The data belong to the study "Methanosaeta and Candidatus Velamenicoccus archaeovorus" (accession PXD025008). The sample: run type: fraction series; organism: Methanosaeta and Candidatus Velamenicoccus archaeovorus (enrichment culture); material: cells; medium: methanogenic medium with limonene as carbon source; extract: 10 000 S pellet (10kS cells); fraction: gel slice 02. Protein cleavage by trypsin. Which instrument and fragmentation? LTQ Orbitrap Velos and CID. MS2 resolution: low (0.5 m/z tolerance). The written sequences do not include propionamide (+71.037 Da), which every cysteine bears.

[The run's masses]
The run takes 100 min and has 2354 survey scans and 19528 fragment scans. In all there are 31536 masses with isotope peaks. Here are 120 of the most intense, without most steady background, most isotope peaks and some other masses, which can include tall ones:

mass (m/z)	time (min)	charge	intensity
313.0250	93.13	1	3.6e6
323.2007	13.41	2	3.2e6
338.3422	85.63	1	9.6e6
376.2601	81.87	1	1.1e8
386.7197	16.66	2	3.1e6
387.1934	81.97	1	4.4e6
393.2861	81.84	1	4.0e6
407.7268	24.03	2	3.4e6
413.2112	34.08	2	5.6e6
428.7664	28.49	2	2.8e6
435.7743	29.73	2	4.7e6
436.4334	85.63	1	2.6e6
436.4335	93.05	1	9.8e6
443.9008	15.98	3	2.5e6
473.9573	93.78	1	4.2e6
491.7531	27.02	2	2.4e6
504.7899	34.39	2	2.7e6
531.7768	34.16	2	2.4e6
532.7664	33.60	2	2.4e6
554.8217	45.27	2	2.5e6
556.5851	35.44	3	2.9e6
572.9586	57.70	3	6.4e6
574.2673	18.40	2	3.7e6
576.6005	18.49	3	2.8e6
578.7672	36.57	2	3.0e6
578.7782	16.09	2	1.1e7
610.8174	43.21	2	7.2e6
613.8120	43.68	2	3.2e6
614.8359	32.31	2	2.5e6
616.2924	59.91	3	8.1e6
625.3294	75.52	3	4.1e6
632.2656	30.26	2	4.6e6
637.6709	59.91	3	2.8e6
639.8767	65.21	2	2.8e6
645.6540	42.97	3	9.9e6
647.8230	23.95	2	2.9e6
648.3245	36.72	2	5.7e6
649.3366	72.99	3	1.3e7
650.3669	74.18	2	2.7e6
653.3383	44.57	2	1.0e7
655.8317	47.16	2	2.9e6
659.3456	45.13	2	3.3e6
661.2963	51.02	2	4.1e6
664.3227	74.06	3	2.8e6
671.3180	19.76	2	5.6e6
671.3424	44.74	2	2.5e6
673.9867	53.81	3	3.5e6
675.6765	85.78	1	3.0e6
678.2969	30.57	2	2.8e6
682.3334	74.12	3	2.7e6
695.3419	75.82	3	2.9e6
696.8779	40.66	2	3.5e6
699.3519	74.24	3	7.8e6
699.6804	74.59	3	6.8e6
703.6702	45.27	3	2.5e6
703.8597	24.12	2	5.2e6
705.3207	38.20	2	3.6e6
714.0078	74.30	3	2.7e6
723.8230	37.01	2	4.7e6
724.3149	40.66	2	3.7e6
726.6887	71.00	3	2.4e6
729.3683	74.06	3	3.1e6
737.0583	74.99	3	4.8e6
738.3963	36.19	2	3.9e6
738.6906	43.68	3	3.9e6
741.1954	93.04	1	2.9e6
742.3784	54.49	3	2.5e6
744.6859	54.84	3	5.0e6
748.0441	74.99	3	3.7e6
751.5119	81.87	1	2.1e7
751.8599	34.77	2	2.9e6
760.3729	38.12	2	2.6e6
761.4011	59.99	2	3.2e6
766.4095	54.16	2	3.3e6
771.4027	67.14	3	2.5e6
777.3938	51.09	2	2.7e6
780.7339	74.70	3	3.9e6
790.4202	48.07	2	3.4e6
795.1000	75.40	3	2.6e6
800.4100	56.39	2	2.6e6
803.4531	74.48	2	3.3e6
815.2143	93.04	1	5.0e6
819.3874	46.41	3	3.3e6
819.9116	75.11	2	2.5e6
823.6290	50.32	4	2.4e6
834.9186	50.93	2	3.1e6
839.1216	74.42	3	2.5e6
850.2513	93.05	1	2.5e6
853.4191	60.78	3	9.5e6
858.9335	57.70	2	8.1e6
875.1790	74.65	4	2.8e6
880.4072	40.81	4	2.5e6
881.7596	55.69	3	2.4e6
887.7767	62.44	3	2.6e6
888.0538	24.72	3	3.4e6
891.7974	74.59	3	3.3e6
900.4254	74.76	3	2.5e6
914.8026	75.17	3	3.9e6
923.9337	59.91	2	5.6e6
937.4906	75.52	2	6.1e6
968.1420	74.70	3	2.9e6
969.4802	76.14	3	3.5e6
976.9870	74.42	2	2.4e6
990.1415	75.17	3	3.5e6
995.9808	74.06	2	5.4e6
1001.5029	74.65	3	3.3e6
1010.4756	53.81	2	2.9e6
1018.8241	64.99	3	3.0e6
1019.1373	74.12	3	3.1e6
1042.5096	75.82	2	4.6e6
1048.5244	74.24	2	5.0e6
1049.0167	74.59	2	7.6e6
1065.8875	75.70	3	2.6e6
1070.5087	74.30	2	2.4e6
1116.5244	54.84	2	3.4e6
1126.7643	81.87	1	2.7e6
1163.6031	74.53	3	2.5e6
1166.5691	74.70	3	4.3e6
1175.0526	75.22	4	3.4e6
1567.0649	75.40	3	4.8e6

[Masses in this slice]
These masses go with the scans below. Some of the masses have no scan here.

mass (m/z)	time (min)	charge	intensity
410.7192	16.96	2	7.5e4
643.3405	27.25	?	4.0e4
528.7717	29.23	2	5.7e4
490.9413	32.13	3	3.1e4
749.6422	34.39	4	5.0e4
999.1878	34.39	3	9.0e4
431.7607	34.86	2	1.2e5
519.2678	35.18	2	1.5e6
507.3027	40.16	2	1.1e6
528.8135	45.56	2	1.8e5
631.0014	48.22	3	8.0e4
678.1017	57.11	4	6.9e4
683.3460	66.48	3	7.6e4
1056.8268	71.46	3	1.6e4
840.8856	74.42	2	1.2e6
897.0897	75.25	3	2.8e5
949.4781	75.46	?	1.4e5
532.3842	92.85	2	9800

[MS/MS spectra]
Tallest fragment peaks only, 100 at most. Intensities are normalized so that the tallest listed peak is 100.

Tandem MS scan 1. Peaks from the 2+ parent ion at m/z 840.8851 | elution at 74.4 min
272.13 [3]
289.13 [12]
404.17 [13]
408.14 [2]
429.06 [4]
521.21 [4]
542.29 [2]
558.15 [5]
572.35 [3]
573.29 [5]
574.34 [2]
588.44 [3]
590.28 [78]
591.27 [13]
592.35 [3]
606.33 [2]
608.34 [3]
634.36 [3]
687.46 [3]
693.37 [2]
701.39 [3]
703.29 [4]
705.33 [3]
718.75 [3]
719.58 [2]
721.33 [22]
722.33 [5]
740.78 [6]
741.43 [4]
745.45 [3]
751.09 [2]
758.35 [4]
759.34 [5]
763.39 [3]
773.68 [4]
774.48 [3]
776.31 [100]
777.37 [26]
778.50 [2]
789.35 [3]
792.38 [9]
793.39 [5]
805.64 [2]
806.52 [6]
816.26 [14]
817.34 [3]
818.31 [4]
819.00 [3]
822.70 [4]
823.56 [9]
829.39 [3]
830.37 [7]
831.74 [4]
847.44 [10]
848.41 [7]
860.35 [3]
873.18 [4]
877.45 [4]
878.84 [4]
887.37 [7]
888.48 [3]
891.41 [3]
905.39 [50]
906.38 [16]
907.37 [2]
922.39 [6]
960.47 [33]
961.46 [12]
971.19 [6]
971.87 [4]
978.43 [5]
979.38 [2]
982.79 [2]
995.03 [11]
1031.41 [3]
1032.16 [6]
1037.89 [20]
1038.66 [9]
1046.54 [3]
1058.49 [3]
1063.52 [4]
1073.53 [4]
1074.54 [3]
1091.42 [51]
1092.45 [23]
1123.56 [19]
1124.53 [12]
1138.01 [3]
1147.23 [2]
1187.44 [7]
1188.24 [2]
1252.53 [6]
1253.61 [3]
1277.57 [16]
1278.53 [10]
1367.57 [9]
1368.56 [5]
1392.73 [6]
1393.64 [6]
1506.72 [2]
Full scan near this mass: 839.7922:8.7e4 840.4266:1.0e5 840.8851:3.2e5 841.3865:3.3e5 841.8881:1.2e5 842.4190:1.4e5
Best candidate: unassigned

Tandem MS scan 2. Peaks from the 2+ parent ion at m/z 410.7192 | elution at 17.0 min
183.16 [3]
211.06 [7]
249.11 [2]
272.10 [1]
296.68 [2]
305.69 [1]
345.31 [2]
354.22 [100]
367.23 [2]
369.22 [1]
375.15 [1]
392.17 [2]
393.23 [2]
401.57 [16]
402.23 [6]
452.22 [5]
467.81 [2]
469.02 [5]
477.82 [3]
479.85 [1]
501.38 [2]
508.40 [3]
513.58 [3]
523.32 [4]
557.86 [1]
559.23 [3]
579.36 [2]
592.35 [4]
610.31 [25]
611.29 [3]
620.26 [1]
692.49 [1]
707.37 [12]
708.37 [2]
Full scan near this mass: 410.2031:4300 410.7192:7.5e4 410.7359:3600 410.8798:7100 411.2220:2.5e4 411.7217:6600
Best candidate: IPSAYNR (99%)
Annotated peaks: {"183.16": "a2", "211.06": "b2", "354.22": "y6 2+", "369.22": "b4", "401.57": "prec-H2O 2+", "452.22": "y3", "523.32": "y4", "592.35": "y5-H2O", "610.31": "y5", "611.29": "y5 iso1", "707.37": "y6", "708.37": "y6 iso1"}

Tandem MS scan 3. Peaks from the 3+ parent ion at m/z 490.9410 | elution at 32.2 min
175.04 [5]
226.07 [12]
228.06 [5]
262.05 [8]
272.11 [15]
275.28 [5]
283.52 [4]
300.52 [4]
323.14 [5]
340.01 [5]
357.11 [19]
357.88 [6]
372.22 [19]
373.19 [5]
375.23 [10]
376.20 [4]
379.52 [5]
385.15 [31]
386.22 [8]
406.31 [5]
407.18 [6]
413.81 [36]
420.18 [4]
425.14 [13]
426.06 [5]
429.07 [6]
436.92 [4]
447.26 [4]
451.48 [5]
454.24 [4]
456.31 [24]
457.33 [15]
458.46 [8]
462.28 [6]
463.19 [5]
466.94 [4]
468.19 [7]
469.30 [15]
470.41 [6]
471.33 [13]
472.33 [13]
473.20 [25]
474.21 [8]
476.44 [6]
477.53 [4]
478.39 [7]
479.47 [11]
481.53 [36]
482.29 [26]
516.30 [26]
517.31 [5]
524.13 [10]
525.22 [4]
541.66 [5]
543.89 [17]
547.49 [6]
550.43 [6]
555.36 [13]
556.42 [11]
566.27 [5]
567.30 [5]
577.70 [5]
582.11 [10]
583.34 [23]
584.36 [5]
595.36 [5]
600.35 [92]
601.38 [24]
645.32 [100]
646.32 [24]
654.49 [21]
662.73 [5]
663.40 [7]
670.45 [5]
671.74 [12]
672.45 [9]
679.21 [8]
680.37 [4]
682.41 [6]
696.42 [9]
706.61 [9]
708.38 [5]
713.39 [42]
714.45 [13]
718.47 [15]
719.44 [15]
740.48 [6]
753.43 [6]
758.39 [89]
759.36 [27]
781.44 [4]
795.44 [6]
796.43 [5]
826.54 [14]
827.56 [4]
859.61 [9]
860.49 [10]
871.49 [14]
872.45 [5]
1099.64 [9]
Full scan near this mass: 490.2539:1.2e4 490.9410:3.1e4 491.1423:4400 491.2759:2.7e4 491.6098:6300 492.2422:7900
Best candidate: RLDMELINNPKK (99%)
Annotated peaks: {"275.28": "y2", "372.22": "y3", "373.19": "y3 iso1", "385.15": "b3", "386.22": "b3 iso1", "413.81": "y7 2+", "469.30": "y4-NH3 or y8-H2O 2+", "478.39": "y8 2+", "516.30": "b4", "517.31": "b4 iso1", "543.89": "y9 2+", "550.43": "b9 2+", "583.34": "y5-NH3", "584.36": "y5-NH3 iso1", "600.35": "y5", "645.32": "b5", "646.32": "b5 iso1", "696.42": "y6-NH3", "713.39": "y6", "714.45": "y6 iso1", "758.39": "b6", "759.36": "b6 iso1", "826.54": "y7", "827.56": "y7 iso1", "871.49": "b7", "872.45": "b7 iso1", "1099.64": "b9"}

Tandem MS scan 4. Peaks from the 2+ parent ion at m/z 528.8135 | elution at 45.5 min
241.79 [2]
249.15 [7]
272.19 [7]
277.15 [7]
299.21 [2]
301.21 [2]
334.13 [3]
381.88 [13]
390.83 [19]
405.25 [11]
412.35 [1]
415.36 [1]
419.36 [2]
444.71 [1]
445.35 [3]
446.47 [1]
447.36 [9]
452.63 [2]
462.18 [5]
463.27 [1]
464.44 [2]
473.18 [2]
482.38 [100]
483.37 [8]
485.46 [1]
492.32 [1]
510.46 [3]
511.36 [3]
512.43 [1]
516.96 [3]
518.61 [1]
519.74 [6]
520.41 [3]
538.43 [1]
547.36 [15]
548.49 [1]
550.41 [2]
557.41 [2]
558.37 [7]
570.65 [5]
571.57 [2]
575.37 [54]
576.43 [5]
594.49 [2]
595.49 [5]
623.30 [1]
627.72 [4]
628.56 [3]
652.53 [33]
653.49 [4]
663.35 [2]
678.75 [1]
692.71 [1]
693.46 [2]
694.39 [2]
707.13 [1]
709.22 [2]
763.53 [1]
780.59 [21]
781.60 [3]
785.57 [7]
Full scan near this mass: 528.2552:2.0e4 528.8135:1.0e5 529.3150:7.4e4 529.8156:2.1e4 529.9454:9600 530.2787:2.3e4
Best candidate: YLQGIPIPR (99%)
Annotated peaks: {"249.15": "a2", "272.19": "y2", "277.15": "b2", "390.83": "y7 2+", "405.25": "b3", "445.35": "b4-NH3", "446.47": "b4-NH3 iso1", "447.36": "y8 2+", "462.18": "b4", "463.27": "b4 iso1", "482.38": "y4", "483.37": "y4 iso1", "547.36": "a5", "557.41": "b5-H2O", "558.37": "b5-NH3", "575.37": "b5", "576.43": "b5 iso1", "595.49": "y5", "652.53": "y6", "653.49": "y6 iso1", "780.59": "y7", "781.60": "y7 iso1", "785.57": "b7"}

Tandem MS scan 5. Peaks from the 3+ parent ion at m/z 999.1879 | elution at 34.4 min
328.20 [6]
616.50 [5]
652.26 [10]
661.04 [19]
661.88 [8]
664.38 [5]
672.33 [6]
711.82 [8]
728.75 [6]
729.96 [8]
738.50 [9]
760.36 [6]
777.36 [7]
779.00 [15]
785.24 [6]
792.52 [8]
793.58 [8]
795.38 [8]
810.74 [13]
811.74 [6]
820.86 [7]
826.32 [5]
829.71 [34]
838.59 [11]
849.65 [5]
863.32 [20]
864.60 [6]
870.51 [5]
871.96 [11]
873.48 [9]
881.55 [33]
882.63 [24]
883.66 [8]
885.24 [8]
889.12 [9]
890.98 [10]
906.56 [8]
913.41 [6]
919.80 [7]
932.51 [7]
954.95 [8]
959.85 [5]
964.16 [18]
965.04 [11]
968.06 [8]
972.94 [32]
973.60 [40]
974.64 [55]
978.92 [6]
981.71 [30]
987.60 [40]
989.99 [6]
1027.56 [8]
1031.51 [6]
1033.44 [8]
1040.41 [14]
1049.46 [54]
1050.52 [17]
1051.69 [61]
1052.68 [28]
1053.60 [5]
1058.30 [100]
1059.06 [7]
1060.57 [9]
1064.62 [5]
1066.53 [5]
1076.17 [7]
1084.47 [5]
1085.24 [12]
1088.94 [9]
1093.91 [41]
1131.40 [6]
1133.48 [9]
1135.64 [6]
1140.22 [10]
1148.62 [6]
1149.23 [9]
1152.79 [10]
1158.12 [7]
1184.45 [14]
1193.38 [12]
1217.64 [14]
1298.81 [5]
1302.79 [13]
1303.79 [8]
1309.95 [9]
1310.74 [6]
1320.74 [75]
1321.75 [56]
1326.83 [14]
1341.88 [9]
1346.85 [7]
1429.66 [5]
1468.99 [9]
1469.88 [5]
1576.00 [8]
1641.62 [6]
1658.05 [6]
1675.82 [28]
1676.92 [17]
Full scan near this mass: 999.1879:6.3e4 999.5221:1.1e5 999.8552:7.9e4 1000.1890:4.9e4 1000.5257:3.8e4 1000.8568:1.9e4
Best candidate: AATAPAQAQAPAPAQQTTPATPAPAVAAETPK (90%)
Annotated peaks: {"328.20": "y3-NH3", "616.50": "y6", "661.04": "y14 2+", "664.38": "b8-H2O", "779.00": "b17-H2O 2+", "792.52": "b9-H2O", "829.71": "b18-H2O 2+", "838.59": "b18 2+", "863.32": "b10-H2O", "881.55": "b10", "964.16": "b21-H2O 2+", "972.94": "b21 2+", "1031.51": "b12-H2O", "1049.46": "b12", "1050.52": "b12 iso1", "1051.69": "y11", "1052.68": "y11 iso1", "1058.30": "y22 2+", "1093.91": "y23 2+", "1135.64": "y12-NH3", "1152.79": "y12", "1193.38": "y25 2+", "1217.64": "b14", "1302.79": "y14-H2O", "1303.79": "y14-H2O iso1", "1320.74": "y14", "1321.75": "y14 iso1", "1675.82": "b18", "1676.92": "b18 iso1"}

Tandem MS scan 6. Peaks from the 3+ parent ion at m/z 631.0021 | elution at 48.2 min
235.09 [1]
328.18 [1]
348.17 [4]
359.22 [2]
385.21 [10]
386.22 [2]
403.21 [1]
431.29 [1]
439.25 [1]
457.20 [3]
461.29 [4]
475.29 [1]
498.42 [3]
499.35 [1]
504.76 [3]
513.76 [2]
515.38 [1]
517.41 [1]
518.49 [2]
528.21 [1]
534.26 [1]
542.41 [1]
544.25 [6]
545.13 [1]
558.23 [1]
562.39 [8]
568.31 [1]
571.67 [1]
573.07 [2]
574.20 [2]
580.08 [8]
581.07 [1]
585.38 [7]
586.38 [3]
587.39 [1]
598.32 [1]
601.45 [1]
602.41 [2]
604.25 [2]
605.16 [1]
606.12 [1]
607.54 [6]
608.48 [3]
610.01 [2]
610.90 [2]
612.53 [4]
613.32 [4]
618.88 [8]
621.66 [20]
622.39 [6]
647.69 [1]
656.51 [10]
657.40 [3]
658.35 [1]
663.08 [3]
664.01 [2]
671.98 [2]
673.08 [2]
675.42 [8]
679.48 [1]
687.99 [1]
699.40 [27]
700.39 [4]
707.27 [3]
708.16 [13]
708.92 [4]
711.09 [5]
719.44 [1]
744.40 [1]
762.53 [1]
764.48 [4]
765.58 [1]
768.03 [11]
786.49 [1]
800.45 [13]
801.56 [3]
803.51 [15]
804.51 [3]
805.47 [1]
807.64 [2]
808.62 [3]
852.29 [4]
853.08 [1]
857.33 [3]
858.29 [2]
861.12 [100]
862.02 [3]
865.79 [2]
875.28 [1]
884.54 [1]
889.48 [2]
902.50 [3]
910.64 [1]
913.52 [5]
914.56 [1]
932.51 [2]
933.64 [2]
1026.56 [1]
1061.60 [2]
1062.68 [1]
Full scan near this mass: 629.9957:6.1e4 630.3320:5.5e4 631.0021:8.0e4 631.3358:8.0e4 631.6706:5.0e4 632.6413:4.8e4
Best candidate: AVDANAITVN(deam)NKVYELR (80%); AVDANAITVNN(deam)KVYELR (15%)
The doubt is over which residue is modified.
Annotated peaks for the leading candidate: {"562.39": "y4-H2O", "580.08": "y4", "581.07": "y4 iso1", "618.88": "y10 2+", "656.51": "b13 2+", "675.42": "y11 2+", "711.09": "y12 2+", "768.03": "y13 2+", "803.51": "y14 2+", "807.64": "y6", "861.12": "y15 2+"}

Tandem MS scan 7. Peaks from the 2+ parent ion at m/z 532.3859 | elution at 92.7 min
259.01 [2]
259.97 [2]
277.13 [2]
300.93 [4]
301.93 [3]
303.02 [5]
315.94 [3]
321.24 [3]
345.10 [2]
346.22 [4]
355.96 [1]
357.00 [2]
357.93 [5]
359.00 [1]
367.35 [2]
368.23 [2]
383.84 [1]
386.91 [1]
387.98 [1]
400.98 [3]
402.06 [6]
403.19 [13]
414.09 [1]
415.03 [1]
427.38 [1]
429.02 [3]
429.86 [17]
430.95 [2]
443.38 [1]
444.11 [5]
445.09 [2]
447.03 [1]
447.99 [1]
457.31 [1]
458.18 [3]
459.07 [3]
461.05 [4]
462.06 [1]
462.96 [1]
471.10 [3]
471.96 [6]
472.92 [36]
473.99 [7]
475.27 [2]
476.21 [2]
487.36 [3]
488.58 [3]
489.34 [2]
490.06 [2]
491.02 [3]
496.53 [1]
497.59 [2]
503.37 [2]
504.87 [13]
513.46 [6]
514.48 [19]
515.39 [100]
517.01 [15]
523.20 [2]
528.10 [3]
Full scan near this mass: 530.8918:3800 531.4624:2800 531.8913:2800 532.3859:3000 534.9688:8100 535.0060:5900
Best candidate: none found

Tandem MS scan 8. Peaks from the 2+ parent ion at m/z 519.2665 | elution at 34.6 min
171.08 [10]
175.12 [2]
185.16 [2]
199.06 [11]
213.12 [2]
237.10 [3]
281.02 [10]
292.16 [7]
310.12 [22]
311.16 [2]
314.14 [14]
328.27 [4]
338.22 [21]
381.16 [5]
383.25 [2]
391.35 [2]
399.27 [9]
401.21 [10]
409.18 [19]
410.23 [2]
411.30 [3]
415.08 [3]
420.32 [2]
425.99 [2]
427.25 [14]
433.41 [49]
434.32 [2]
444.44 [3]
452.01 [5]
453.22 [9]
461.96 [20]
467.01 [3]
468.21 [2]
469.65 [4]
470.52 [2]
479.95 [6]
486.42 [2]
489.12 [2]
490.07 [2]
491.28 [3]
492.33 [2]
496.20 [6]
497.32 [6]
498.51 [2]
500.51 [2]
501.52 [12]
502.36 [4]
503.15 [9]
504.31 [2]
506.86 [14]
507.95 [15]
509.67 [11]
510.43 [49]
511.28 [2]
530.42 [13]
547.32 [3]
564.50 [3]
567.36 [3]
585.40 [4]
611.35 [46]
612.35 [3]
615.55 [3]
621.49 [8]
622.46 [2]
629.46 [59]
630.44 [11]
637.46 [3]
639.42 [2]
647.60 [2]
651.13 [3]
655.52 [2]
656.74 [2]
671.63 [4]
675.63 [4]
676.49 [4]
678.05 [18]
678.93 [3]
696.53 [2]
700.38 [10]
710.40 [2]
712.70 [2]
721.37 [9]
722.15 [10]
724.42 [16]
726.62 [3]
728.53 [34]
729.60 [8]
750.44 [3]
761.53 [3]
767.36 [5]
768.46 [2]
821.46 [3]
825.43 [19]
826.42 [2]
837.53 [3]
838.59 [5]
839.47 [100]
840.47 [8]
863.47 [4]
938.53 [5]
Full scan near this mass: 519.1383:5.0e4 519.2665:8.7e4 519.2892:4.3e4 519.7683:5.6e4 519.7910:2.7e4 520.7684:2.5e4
Best candidate: VVDLSADYR (99%)
Annotated peaks: {"171.08": "a2", "175.12": "y1", "199.06": "b2", "314.14": "b3", "338.22": "y2", "399.27": "a4", "409.18": "b4-H2O", "427.25": "b4", "453.22": "y3", "510.43": "prec-H2O 2+", "567.36": "b6-H2O", "585.40": "b6", "611.35": "y5", "612.35": "y5 iso1", "700.38": "b7", "724.42": "y6", "821.46": "y7-H2O", "839.47": "y7", "840.47": "y7 iso1", "863.47": "b8", "938.53": "y8"}

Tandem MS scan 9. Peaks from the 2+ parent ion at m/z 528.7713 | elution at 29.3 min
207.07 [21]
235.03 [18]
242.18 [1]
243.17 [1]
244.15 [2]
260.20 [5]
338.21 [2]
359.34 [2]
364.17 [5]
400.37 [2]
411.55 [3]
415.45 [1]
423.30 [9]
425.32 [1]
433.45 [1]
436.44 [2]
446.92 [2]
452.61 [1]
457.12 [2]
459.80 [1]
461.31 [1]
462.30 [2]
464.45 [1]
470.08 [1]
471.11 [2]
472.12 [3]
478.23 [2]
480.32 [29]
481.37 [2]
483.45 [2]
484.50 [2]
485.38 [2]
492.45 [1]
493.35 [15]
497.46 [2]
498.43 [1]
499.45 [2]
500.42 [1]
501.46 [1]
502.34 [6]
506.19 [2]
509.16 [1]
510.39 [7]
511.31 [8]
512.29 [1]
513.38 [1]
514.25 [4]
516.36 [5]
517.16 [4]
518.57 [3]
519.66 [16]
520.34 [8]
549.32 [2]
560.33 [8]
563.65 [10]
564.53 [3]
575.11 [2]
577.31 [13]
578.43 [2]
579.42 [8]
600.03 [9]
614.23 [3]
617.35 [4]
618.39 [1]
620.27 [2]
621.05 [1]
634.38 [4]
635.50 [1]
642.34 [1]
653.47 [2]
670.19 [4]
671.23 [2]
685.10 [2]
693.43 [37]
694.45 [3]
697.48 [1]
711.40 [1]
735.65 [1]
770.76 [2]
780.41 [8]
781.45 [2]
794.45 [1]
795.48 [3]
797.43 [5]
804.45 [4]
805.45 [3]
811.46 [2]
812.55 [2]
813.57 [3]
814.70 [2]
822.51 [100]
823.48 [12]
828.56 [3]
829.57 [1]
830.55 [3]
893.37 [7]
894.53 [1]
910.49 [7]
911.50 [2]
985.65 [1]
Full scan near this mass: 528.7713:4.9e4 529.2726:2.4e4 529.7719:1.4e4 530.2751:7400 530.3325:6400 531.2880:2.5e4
Best candidate: AYENVGYIK (99%)
Annotated peaks: {"207.07": "a2", "235.03": "b2", "260.20": "y2", "364.17": "b3", "423.30": "y3", "462.30": "y4-H2O", "478.23": "b4", "480.32": "y4", "481.37": "y4 iso1", "493.35": "y8 2+", "519.66": "prec-H2O 2+", "549.32": "a5", "560.33": "b5-NH3", "577.31": "b5", "578.43": "b5 iso1", "579.42": "y5", "617.35": "b6-NH3", "618.39": "b6-NH3 iso1", "634.38": "b6", "635.50": "b6 iso1", "693.43": "y6", "694.45": "y6 iso1", "780.41": "b7-NH3", "781.45": "b7-NH3 iso1", "797.43": "b7", "804.45": "y7-H2O", "822.51": "y7", "823.48": "y7 iso1", "893.37": "b8-NH3", "894.53": "b8-NH3 iso1", "910.49": "b8", "911.50": "b8 iso1"}

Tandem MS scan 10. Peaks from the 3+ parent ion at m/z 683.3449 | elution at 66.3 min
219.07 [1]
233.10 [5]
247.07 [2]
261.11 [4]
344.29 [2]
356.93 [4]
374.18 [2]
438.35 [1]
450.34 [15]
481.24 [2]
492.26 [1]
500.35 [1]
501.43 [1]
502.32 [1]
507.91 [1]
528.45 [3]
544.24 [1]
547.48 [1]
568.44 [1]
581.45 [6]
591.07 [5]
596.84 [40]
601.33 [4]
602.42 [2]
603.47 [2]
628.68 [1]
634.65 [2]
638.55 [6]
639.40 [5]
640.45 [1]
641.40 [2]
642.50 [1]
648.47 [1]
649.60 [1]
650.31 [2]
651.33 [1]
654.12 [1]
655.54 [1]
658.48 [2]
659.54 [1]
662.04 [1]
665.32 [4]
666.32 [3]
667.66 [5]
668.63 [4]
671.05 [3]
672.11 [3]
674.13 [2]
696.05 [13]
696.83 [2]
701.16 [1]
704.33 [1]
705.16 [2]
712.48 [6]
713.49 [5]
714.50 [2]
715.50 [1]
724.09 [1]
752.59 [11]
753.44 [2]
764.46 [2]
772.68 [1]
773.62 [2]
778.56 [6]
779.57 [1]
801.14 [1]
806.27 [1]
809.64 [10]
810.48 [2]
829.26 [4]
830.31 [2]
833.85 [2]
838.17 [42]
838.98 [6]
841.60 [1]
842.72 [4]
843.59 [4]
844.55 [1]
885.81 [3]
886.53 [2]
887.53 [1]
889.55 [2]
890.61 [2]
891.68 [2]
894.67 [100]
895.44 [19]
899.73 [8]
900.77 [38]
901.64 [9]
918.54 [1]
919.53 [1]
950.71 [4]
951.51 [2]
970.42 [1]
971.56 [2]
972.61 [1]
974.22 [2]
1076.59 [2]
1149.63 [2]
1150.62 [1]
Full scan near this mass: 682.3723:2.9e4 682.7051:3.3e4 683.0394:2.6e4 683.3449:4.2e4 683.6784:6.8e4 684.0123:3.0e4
Best candidate: FILGNLNDFDPDADRLGR (99%)
Annotated peaks: {"233.10": "a2", "261.11": "b2", "344.29": "y6 2+", "450.34": "y8 2+", "581.45": "y10 2+", "596.84": "y16 3+", "641.40": "b6-NH3", "642.50": "b6-NH3 iso1", "658.48": "b6", "659.54": "b6 iso1", "696.05": "y12 2+", "752.59": "y13 2+", "809.64": "y14 2+", "838.17": "y15 2+", "894.67": "y16 2+", "900.77": "b16-NH3 2+"}

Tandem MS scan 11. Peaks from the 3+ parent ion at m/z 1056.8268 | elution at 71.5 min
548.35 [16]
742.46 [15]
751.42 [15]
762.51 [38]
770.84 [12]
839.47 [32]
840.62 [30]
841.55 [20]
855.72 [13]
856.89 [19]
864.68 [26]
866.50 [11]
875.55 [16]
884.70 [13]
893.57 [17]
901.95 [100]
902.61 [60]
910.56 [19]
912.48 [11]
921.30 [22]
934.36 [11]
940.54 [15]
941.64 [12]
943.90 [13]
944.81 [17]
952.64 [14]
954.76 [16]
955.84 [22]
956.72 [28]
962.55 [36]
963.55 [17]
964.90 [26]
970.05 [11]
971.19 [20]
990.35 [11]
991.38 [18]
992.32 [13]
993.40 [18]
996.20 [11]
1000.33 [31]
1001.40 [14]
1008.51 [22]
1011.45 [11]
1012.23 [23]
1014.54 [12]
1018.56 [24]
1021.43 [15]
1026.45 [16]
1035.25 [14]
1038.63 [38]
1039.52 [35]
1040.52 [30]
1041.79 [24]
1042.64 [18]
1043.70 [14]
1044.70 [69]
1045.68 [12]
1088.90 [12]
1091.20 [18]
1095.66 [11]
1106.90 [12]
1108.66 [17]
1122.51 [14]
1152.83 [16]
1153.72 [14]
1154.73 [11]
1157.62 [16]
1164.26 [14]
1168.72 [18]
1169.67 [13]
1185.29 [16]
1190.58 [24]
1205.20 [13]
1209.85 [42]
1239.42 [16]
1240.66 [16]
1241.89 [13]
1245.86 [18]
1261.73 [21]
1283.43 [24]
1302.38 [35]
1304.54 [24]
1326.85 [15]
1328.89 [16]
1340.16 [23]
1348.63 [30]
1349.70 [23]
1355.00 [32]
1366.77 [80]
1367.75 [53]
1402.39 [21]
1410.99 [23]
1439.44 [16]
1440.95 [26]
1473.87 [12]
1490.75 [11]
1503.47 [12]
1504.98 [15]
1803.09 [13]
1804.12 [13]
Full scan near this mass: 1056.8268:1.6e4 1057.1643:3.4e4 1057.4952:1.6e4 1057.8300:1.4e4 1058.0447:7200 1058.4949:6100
Best candidate: M(ox)EDVIFN(deam)GTENVPAQNMAEVSLTISNEAK (90%)
Annotated peaks: {"548.35": "y5", "751.42": "b6", "762.51": "y7", "866.50": "b7", "875.55": "y8", "901.95": "y17 2+", "954.76": "b17 2+", "962.55": "y9", "963.55": "y9 iso1", "990.35": "b18 2+", "1008.51": "y19 2+", "1190.58": "y11", "1209.85": "y23 2+", "1261.73": "y12", "1283.43": "y24 2+", "1302.38": "b24-H2O 2+", "1348.63": "b12-H2O", "1349.70": "b12-H2O iso1", "1355.00": "b25 2+", "1366.77": "b12", "1367.75": "b12 iso1", "1803.09": "y17", "1804.12": "y17 iso1"}

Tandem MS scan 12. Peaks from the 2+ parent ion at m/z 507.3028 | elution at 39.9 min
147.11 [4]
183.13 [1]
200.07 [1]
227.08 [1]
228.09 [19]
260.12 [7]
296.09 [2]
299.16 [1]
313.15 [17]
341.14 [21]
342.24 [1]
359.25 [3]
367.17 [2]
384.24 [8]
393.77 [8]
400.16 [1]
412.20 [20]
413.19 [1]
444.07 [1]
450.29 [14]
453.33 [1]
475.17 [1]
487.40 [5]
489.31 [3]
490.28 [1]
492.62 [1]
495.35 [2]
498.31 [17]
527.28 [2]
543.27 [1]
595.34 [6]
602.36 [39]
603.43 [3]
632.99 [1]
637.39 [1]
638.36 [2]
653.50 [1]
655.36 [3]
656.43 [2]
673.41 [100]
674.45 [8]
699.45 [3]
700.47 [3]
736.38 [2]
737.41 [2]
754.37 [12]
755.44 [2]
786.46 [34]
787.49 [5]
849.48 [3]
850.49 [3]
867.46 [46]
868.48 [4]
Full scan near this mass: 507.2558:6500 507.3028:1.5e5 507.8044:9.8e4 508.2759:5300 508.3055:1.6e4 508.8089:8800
Best candidate: EGGPAKITLK (65%); ILNPKTEAK (5%)
Different peptides fit this precursor.
Annotated peaks for the leading candidate: {"147.11": "y1", "260.12": "y2", "313.15": "a4", "341.14": "b4", "384.24": "a5", "412.20": "b5", "413.19": "b5 iso1", "498.31": "prec-H2O 2+", "602.36": "y5", "603.43": "y5 iso1", "655.36": "y6-H2O", "673.41": "y6", "674.45": "y6 iso1", "754.37": "b8", "755.44": "b8 iso1", "849.48": "b9-H2O", "867.46": "b9", "868.48": "b9 iso1"}

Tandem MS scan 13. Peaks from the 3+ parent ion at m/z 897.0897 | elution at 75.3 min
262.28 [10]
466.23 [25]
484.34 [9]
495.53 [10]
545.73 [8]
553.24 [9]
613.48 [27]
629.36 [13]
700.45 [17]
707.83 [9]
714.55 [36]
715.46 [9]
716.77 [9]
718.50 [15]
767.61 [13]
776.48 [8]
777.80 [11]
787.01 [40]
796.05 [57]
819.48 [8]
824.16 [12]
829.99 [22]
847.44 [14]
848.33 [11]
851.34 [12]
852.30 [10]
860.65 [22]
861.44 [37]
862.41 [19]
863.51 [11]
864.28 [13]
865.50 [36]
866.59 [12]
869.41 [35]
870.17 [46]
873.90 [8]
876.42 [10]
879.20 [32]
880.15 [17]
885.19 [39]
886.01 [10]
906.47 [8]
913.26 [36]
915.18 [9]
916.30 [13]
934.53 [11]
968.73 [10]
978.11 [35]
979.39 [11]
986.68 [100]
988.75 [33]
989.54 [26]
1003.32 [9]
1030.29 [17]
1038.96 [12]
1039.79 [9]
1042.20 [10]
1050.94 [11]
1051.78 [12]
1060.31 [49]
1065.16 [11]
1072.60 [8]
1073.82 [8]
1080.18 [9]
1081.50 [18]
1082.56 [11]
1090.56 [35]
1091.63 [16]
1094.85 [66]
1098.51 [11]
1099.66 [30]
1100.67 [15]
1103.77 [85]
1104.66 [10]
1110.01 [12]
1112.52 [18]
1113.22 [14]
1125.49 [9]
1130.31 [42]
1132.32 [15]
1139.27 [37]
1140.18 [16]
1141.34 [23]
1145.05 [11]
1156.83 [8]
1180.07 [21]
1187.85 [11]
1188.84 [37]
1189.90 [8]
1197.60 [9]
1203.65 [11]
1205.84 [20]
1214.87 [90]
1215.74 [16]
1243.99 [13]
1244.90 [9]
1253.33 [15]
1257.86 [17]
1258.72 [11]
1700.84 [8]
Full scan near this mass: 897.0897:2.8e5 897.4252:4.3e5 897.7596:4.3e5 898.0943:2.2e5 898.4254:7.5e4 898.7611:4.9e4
Best candidate: IAEVASFFSFGTNDLTQM(ox)TFGFSR (99%)
Annotated peaks: {"262.28": "y2", "466.23": "y4", "484.34": "b5", "495.53": "y8 2+", "613.48": "y5", "629.36": "b12 2+", "700.45": "b7-H2O", "714.55": "y6", "715.46": "y6 iso1", "716.77": "y12 2+", "718.50": "b7", "767.61": "y13 2+", "796.05": "y14 2+", "861.44": "y7", "862.41": "y7 iso1", "865.50": "b8", "866.59": "b8 iso1", "869.41": "y15 2+", "913.26": "y16 2+", "915.18": "b17 2+", "934.53": "b9-H2O", "986.68": "y17 2+", "988.75": "b18 2+", "989.54": "y8", "1030.29": "b19-H2O 2+", "1038.96": "b19 2+", "1060.31": "y18 2+", "1072.60": "y9-H2O", "1090.56": "y9", "1091.63": "y9 iso1", "1099.66": "b10", "1100.67": "b10 iso1", "1103.77": "y19 2+", "1112.52": "b20 2+", "1132.32": "b21-H2O 2+", "1139.27": "y20 2+", "1141.34": "b21 2+", "1188.84": "y21 2+", "1203.65": "y10", "1205.84": "b22-H2O 2+", "1214.87": "b22 2+", "1253.33": "y22 2+", "1700.84": "b16"}

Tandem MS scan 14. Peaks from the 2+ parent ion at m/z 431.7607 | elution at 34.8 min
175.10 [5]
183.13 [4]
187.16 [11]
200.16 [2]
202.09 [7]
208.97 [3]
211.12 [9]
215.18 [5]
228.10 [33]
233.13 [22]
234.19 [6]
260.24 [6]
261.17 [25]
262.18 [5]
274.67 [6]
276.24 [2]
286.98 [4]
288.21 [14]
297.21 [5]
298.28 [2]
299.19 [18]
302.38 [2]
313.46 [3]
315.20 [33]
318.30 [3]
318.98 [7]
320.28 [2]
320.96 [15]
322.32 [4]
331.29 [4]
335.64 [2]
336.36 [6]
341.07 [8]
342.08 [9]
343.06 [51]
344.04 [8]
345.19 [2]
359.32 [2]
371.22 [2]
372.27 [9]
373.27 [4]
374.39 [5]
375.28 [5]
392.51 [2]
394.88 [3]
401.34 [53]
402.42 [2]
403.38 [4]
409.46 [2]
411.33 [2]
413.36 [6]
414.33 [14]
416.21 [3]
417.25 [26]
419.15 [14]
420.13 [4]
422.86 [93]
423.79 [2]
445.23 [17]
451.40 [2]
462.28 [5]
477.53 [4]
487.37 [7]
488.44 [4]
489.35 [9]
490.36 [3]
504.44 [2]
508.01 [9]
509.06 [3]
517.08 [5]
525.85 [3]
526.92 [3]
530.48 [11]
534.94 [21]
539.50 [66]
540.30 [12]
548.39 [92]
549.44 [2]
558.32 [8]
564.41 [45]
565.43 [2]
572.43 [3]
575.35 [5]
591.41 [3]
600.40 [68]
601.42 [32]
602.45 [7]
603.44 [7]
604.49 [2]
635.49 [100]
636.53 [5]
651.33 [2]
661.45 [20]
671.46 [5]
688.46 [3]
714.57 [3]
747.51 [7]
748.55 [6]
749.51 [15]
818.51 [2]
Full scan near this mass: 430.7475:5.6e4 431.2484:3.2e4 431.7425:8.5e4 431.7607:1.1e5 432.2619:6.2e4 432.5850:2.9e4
Best candidate: LNAYIIR (99%)
Annotated peaks: {"175.10": "y1", "211.12": "b2-NH3", "228.10": "b2", "288.21": "y2", "299.19": "b3", "401.34": "y3", "402.42": "y3 iso1", "422.86": "prec-H2O 2+", "445.23": "b4-NH3", "462.28": "b4", "558.32": "b5-NH3", "564.41": "y4", "565.43": "y4 iso1", "575.35": "b5", "635.49": "y5", "636.53": "y5 iso1", "671.46": "b6-NH3", "688.46": "b6", "749.51": "y6"}

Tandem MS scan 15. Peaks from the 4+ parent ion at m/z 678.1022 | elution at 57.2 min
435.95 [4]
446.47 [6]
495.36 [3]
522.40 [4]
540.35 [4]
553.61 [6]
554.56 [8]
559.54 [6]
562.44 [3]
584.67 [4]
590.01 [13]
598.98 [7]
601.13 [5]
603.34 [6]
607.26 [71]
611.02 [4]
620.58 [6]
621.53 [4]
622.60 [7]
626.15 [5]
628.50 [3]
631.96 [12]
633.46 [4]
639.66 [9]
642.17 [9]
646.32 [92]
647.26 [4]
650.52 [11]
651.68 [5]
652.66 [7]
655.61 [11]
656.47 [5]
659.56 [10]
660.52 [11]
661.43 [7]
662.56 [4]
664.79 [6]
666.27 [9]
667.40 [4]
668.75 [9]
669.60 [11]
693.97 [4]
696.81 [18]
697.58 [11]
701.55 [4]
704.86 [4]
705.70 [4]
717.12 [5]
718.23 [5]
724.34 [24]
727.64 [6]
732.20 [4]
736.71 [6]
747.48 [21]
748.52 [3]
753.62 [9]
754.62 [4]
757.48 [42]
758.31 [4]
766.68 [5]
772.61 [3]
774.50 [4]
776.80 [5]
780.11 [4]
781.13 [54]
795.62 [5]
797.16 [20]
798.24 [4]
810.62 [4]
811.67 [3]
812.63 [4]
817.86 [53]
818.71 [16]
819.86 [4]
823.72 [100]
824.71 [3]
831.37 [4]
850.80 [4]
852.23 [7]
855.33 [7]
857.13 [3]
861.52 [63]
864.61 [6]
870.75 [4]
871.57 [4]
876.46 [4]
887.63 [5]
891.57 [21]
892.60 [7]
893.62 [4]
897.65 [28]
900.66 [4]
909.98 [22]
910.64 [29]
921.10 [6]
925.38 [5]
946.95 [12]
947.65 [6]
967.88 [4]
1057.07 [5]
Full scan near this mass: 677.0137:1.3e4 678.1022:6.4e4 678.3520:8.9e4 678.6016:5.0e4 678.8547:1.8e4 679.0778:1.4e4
Best candidate: GAIQAVHVDPESLDVAYTTIGGDKPR (99%)
Annotated peaks: {"540.35": "b6", "590.01": "y11 2+", "607.26": "y17 3+", "650.52": "b13-H2O 2+", "659.56": "b13 2+", "696.81": "y13 2+", "724.34": "y7-H2O or y20 3+", "753.62": "y14 2+", "757.48": "y21 3+ or b15-H2O 2+", "781.13": "y22 3+", "797.16": "y15 2+", "823.72": "y23 3+", "861.52": "y16 2+", "891.57": "b9", "892.60": "b9 iso1", "909.98": "y17 2+"}

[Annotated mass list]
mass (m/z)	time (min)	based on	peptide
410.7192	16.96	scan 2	IPSAYNR
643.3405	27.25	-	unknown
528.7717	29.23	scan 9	AYENVGYIK
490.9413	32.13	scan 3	RLDMELINNPKK
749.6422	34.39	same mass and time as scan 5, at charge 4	AATAPAQAQAPAPAQQTTPATPAPAVAAETPK
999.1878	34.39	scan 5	AATAPAQAQAPAPAQQTTPATPAPAVAAETPK
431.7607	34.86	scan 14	LNAYIIR
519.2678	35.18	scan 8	VVDLSADYR
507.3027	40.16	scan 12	EGGPAKITLK (uncertain)
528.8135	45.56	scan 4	YLQGIPIPR
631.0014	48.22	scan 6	AVDANAITVN(deam)NKVYELR (site uncertain)
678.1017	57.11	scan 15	GAIQAVHVDPESLDVAYTTIGGDKPR
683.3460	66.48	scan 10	FILGNLNDFDPDADRLGR
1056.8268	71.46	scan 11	M(ox)EDVIFN(deam)GTENVPAQNMAEVSLTISNEAK
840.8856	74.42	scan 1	unknown
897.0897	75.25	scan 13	IAEVASFFSFGTNDLTQM(ox)TFGFSR
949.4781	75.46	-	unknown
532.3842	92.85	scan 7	unknown